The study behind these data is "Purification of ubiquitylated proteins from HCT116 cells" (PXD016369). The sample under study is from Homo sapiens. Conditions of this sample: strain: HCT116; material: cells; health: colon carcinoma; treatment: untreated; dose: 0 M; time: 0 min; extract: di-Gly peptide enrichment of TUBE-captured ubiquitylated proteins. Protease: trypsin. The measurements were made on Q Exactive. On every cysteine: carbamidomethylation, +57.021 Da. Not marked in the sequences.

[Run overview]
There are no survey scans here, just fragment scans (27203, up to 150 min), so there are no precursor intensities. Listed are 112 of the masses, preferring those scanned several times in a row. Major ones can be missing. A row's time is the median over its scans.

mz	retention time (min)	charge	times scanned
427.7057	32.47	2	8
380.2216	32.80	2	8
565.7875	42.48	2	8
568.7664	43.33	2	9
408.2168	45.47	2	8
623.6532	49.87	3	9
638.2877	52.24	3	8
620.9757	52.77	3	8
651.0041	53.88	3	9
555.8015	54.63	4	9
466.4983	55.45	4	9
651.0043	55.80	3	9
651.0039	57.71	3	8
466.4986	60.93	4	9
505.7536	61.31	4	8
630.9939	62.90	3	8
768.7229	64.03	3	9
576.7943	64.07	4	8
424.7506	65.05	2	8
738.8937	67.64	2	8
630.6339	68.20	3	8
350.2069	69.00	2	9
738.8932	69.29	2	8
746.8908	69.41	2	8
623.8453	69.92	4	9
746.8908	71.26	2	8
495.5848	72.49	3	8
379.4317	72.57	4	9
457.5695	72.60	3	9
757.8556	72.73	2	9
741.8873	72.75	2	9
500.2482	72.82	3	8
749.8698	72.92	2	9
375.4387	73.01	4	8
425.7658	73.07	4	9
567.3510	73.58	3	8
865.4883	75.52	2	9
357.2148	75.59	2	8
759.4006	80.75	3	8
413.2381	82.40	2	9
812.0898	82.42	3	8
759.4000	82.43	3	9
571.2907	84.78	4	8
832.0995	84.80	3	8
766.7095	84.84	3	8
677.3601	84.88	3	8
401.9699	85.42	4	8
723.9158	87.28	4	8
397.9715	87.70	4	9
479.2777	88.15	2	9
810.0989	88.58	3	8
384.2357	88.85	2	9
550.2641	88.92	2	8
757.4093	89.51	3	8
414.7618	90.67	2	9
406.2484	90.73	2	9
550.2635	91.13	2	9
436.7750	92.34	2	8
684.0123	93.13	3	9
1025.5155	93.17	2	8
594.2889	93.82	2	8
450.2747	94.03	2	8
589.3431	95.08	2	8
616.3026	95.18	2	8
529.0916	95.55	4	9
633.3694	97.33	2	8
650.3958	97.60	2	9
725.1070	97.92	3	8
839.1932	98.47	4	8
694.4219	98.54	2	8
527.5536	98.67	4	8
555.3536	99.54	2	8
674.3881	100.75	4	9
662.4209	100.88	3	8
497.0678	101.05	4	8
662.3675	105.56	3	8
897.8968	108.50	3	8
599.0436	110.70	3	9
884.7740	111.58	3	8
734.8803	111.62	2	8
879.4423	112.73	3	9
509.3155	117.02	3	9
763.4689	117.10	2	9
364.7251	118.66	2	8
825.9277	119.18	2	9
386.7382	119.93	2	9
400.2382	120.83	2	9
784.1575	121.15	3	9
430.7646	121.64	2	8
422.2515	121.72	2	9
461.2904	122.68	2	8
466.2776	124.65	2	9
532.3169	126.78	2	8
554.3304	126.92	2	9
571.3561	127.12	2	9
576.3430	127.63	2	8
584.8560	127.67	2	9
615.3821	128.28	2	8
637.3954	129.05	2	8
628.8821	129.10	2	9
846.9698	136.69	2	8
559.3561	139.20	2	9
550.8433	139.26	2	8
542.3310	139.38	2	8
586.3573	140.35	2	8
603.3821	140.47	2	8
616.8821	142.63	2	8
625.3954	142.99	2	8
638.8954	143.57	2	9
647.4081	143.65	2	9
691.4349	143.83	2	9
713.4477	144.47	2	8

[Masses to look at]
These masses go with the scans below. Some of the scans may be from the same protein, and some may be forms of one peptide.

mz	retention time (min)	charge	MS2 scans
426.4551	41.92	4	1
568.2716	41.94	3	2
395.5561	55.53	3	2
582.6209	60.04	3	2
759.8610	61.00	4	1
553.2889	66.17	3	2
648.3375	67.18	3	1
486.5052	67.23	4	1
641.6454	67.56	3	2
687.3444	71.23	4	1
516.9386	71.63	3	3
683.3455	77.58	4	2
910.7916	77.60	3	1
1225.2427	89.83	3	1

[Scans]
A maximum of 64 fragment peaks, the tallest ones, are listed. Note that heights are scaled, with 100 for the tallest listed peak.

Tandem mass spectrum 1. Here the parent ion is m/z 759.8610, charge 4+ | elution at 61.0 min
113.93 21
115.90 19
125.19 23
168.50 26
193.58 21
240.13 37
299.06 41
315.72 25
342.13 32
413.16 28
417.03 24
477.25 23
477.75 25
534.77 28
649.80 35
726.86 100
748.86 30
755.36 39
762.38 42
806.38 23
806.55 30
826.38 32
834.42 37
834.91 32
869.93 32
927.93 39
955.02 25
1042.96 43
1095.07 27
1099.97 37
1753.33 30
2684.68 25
Best match: RKPEDVLDDDDAGSAPLK[GG]SSGQHQNDK
How sure: 0.65
Other candidates: RKPEDVLDDDDAGSAPLKSSGQHQNDK[GG] (prob. 0.20)
The site of the modification is ambiguous.
From: Basigin (BSG, P35613)
Ion assignments, taking the likeliest candidate: 726.86 = y12++ | 762.38 = y13++ | 755.36 = parent-H2O++++ | 1099.97 = y20++ | 649.80 = b11++ | 869.93 = y16++ | 342.13 = internal PED | 826.38 = y7 | 534.77 = b9++ | 477.75 = b8++ isotope | 477.25 = b8++

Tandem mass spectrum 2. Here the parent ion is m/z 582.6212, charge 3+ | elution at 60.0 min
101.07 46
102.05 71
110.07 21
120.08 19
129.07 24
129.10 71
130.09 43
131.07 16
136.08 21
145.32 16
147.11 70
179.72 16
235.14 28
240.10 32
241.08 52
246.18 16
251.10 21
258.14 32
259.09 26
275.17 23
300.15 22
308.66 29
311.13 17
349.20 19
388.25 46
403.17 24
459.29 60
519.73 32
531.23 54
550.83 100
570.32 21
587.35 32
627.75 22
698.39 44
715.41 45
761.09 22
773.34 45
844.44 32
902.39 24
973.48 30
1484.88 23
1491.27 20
Best match: CK[GG]QLEEEQQALQK
How sure: 0.99
From: Tropomyosin beta chain (TPM2, P07951)
Ion assignments: 102.05 = Imm-E | 129.10 = y1-H2O | 147.11 = y1 | 459.29 = y4 | 531.23 = b3 | 241.08 = internal EE-H2O | 388.25 = y3 | 101.07 = Imm-Q | 715.41 = y6 | 698.39 = y6-NH3 | 130.09 = y1-NH3 | 587.35 = y5 | 844.44 = y7 | 258.14 = y2-NH3 | 973.48 = y8 | 259.09 = internal EE | 902.39 = b6 | 403.17 = b2 | 275.17 = y2 | 570.32 = y5-NH3

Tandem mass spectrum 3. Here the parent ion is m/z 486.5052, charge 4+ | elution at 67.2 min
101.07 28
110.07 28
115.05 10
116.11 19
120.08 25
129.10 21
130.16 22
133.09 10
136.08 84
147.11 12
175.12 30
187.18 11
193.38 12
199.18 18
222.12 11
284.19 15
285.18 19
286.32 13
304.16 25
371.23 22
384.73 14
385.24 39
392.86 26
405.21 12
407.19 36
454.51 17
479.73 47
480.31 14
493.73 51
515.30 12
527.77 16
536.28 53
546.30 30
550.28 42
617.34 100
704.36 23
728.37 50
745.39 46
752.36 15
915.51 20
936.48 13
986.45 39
Best match: HEKEIDAYIVQAK[GG]ER
How sure: 0.99
From: Receptor expression-enhancing protein 4 (REEP4, Q9H6H4)
Ion assignments: 617.34 = y4 | 136.08 = Imm-Y | 493.73 = b8++ | 728.37 = y5-NH3 | 745.39 = y5 | 550.28 = b9++ | 986.45 = b8 | 175.12 = y1 | 546.30 = y3 | 110.07 = Imm-H | 101.07 = Imm-Q | 304.16 = y2 | 371.23 = internal KEI | 752.36 = b6

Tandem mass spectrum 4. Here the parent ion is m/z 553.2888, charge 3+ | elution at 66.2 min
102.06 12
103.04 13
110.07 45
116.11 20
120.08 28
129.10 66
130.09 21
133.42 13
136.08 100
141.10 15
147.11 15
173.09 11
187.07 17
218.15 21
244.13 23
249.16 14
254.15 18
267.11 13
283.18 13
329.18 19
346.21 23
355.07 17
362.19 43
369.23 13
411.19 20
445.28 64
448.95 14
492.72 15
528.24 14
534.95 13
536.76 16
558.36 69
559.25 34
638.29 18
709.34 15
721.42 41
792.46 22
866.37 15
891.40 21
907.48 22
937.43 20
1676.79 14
Best match: HEK[GG]EIDAYIVQAK
How sure: 0.99
From: Receptor expression-enhancing protein 4 (REEP4, Q9H6H4)
Ion assignments: 136.08 = Imm-Y | 558.36 = y5 | 129.10 = y1-H2O | 445.28 = y4 | 110.07 = Imm-H | 721.42 = y6 | 346.21 = y3 | 792.46 = y7 | 907.48 = y8 | 130.09 = y1-NH3 | 218.15 = y2 | 937.43 = b7 | 329.18 = y3-NH3 | 638.29 = b4 | 187.07 = internal DA | 147.11 = y1 | 267.11 = b2 | 102.06 = Imm-E

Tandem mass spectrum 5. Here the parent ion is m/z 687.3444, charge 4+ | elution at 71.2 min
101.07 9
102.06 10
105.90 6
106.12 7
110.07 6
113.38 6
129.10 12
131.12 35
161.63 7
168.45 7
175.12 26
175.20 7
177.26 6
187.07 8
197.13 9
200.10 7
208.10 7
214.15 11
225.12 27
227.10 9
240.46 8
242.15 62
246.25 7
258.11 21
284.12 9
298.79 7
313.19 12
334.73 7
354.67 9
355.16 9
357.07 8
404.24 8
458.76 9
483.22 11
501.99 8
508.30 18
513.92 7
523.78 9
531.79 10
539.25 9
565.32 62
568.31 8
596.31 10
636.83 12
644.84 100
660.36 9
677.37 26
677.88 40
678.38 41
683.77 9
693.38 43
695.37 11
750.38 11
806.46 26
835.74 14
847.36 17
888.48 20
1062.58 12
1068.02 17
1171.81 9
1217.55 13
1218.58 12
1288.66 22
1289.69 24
Best match: IQAGEIGEM[Oxidation]K[GG]DGVPEGAQLQGPVHR
How sure: 0.90
From: Y-box-binding protein 3 (YBX3, P16989)
Ion assignments: 644.84 = y12++ | 242.15 = b2 | 565.32 = y5 | 693.38 = y6 | 225.12 = b2-NH3 | 806.46 = y7 | 175.12 = y1 | 1288.66 = y12 | 258.11 = internal AGE | 508.30 = y4 | 1068.02 = y19++ | 835.74 = y23+++ | 1062.58 = y10 | 313.19 = b3 | 214.15 = a2 | 483.22 = internal PEGAQ | 531.79 = y10++ | 102.06 = Imm-E | 596.31 = y11++ | 284.12 = internal PEG | 101.07 = Imm-Q | 355.16 = internal PEGA | 227.10 = internal PE | 197.13 = internal VP | 187.07 = internal GE | 200.10 = internal QA | 110.07 = Imm-H

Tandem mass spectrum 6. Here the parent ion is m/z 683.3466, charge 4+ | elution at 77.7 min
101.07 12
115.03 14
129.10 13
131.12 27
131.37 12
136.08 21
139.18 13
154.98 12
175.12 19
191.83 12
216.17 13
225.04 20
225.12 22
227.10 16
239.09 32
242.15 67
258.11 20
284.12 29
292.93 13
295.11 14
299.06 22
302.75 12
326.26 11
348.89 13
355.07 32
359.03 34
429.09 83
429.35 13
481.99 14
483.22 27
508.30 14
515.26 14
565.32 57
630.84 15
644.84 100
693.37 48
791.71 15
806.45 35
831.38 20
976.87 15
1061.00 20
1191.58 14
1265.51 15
Compared with scan 5, this peptide measures about 15.99 Da lighter. Shared peaks include that scan's b2, y1, y4, y5, y6, y7 and y12++.
Best match: IQAGEIGEMK[GG]DGVPEGAQLQGPVHR
How sure: 0.90
From: Y-box-binding protein 3 (YBX3, P16989)
Ion assignments: 644.84 = y12++ | 242.15 = b2 | 565.32 = y5 | 693.37 = y6 | 806.45 = y7 | 284.12 = internal PEG | 483.22 = internal PEGAQ | 225.12 = b2-NH3 | 258.11 = internal AGE | 175.12 = y1 | 508.30 = y4 | 101.07 = Imm-Q

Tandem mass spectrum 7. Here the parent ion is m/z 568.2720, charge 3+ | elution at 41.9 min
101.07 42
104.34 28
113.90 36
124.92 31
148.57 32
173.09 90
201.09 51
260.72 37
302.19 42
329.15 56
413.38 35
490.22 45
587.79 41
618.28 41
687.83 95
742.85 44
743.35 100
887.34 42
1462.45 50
Best match: AEQAEADKK[GG]QAEDR
How sure: 0.55
Other candidates: AEQAEADK[GG]KQAEDR (prob. 0.35)
The site of the modification is ambiguous.
From: Tropomyosin beta chain (TPM2, P07951)
Ion assignments, taking the likeliest candidate: 743.35 = y12-NH3++ | 687.83 = y11++ | 173.09 = a2 | 329.15 = b3 | 201.09 = b2 | 490.22 = y4 | 742.85 = y12-H2O++ | 101.07 = Imm-Q | 618.28 = y5 | 587.79 = y9++

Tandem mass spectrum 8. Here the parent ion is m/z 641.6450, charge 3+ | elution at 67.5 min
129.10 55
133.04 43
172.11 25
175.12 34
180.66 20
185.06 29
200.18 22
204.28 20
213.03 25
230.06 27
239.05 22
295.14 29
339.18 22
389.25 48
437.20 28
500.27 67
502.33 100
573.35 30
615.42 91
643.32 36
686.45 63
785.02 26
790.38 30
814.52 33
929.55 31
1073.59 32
Best match: CN[Deamidated]GTSSK[GG]GSDQAIITLR
How sure: 0.90
From: Basigin (BSG, P35613)
Ion assignments: 502.33 = y4 | 615.42 = y5 | 500.27 = y9-NH3++ | 686.45 = y6 | 389.25 = y3 | 133.04 = a1 | 175.12 = y1 | 814.52 = y7 | 1073.59 = y10 | 929.55 = y8

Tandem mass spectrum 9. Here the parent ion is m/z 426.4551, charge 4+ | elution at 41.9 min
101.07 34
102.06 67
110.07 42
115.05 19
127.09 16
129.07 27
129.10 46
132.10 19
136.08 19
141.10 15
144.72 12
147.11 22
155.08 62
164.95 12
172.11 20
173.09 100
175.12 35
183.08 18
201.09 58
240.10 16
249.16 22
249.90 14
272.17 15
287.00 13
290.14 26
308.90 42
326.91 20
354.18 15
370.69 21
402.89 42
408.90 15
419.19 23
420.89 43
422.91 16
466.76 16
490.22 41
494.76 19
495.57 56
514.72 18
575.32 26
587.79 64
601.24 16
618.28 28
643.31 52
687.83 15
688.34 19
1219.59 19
Best match: AEQAEADKK[GG]QAEDR
How sure: 0.65
Other candidates: AEQAEADK[GG]KQAEDR (prob. 0.35)
The site of the modification is ambiguous.
From: Tropomyosin beta chain (TPM2, P07951)
Ion assignments, taking the likeliest candidate: 173.09 = a2 | 102.06 = Imm-E | 587.79 = y9++ | 201.09 = b2 | 643.31 = y10-H2O++ | 490.22 = y4 | 175.12 = y1 | 101.07 = Imm-Q | 618.28 = y5 | 290.14 = y2 | 419.19 = y3 | 494.76 = y7++ | 183.08 = b2-H2O | 687.83 = y11++

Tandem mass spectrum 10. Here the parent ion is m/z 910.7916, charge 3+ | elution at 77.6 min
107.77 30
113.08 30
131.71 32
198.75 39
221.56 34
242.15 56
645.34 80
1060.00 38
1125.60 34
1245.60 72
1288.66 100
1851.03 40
Compared with scan 5, this peptide measures about 16.00 Da lighter. The peaks in common include that scan's b2 and y12. Shifted by that mass, divided by the ion's charge: that scan's y19++ to 1060.00.
Best match: IQAGEIGEMK[GG]DGVPEGAQLQGPVHR
How sure: 0.60
From: Y-box-binding protein 3 (YBX3, P16989), if the peptide is right
Ion assignments: 1288.66 = y12 | 242.15 = b2 | 1060.00 = y19++

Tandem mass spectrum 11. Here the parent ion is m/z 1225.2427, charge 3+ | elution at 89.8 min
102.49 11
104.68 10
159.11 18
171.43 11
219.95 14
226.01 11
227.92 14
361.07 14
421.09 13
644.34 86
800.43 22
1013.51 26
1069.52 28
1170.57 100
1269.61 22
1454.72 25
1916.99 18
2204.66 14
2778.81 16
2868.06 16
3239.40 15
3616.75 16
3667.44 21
Best match: SVGDGETVEFDVVEGEK[GG]GAEAANVTGPDGVPVEGSR
How sure: 0.60
From: Y-box-binding protein 3 (YBX3, P16989), if the peptide is right
Ion assignments: 1170.57 = y12 | 644.34 = y6 | 1069.52 = y11 | 1454.72 = y15 | 800.43 = y8 | 1269.61 = y25++ | 159.11 = a2

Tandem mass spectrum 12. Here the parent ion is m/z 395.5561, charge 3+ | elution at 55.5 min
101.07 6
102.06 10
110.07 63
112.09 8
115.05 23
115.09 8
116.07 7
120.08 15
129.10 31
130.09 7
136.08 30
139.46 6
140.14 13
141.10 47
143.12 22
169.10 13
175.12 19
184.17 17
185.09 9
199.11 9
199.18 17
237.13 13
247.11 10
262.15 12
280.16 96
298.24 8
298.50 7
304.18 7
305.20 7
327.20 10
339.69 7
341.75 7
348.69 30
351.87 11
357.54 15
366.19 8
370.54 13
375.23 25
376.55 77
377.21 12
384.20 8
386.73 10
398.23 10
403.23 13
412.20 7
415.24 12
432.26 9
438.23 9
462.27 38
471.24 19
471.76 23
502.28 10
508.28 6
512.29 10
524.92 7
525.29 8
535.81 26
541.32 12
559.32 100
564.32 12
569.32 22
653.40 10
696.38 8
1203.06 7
Best match: K[GG]FVHPSLSR
How sure: 0.99
From: Receptor expression-enhancing protein 4 (REEP4, Q9H6H4)
Ion assignments: 559.32 = y5 | 280.16 = y5++ | 110.07 = Imm-H | 462.27 = y4 | 348.69 = y6++ | 375.23 = y3 | 471.76 = y8++ | 175.12 = y1 | 120.08 = Imm-F | 262.15 = y2 | 398.23 = y7++ | 696.38 = y6 | 112.09 = Imm-R-NH3 | 384.20 = internal FVH | 339.69 = y6-H2O++

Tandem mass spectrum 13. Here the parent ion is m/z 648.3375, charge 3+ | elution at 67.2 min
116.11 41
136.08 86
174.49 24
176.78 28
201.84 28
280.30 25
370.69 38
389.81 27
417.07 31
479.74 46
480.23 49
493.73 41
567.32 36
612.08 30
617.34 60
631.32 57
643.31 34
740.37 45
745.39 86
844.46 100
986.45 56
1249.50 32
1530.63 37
Same neutral mass as scan 3, at another charge and at about the same time. Recurring here: scan 3's b8, b8++, y4 and y5.
Best match: HEKEIDAYIVQAK[GG]ER
How sure: 0.90
From: Receptor expression-enhancing protein 4 (REEP4, Q9H6H4)
Ion assignments: 844.46 = y6 | 745.39 = y5 | 136.08 = Imm-Y | 617.34 = y4 | 986.45 = b8 | 493.73 = b8++

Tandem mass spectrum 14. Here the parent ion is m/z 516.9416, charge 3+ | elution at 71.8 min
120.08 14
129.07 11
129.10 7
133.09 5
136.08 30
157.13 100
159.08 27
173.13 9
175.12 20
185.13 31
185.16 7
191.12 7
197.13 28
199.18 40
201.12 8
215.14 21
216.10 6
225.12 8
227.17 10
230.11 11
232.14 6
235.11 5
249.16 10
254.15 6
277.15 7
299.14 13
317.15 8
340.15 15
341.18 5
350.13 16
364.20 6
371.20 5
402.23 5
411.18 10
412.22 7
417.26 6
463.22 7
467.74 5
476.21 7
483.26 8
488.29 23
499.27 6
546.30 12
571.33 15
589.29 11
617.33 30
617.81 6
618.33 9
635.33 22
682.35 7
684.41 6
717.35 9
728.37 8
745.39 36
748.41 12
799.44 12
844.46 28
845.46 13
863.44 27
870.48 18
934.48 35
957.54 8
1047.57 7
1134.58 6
Against scan 13, the neutral mass is about 394.19 Da lighter. Shared peaks include that scan's y4, y5 and y6.
Best match: EIDAYIVQAK[GG]ER
How sure: 0.90
From: Receptor expression-enhancing protein 4 (REEP4, Q9H6H4)
Ion assignments: 745.39 = y5 | 617.33 = y4 | 136.08 = Imm-Y | 844.46 = y6 | 215.14 = a2 | 175.12 = y1 | 350.13 = internal DAY | 340.15 = b3-H2O | 546.30 = y3 | 411.18 = b4-H2O | 225.12 = b2-H2O | 957.54 = y7 | 728.37 = y5-NH3 | 463.22 = internal IDAY | 364.20 = y5-H2O++

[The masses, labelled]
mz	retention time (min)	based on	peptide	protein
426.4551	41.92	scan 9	AEQAEADKK[GG]QAEDR (site uncertain)	TPM2
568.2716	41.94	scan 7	AEQAEADKK[GG]QAEDR (site uncertain)	TPM2
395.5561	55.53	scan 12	K[GG]FVHPSLSR	REEP4
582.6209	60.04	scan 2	CK[GG]QLEEEQQALQK	TPM2
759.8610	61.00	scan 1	RKPEDVLDDDDAGSAPLK[GG]SSGQHQNDK (site uncertain)	BSG
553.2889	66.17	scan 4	HEK[GG]EIDAYIVQAK	REEP4
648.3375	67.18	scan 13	HEKEIDAYIVQAK[GG]ER	REEP4
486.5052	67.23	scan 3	HEKEIDAYIVQAK[GG]ER	REEP4
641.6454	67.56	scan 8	CN[Deamidated]GTSSK[GG]GSDQAIITLR	BSG
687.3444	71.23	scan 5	IQAGEIGEM[Oxidation]K[GG]DGVPEGAQLQGPVHR	YBX3
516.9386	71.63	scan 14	EIDAYIVQAK[GG]ER	REEP4
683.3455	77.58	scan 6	IQAGEIGEMK[GG]DGVPEGAQLQGPVHR	YBX3
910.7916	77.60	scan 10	IQAGEIGEMK[GG]DGVPEGAQLQGPVHR (uncertain)	YBX3, if the peptide is right
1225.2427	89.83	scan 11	SVGDGETVEFDVVEGEK[GG]GAEAANVTGPDGVPVEGSR (uncertain)	YBX3, if the peptide is right

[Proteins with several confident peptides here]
- Scans 1 and 8: 2 peptides of Basigin (BSG, P35613). These scans cover residues 301-317 and 349-375 of its 385 residues.
- Scans 2, 7 and 9: 2 peptides of Tropomyosin beta chain (TPM2, P07951). These scans cover residues 22-48 of its 284 residues.
- Scans 3, 4, 12, 13 and 14: 4 peptides of Receptor expression-enhancing protein 4 (REEP4, Q9H6H4). These scans cover residues 90-113 of its 257 residues.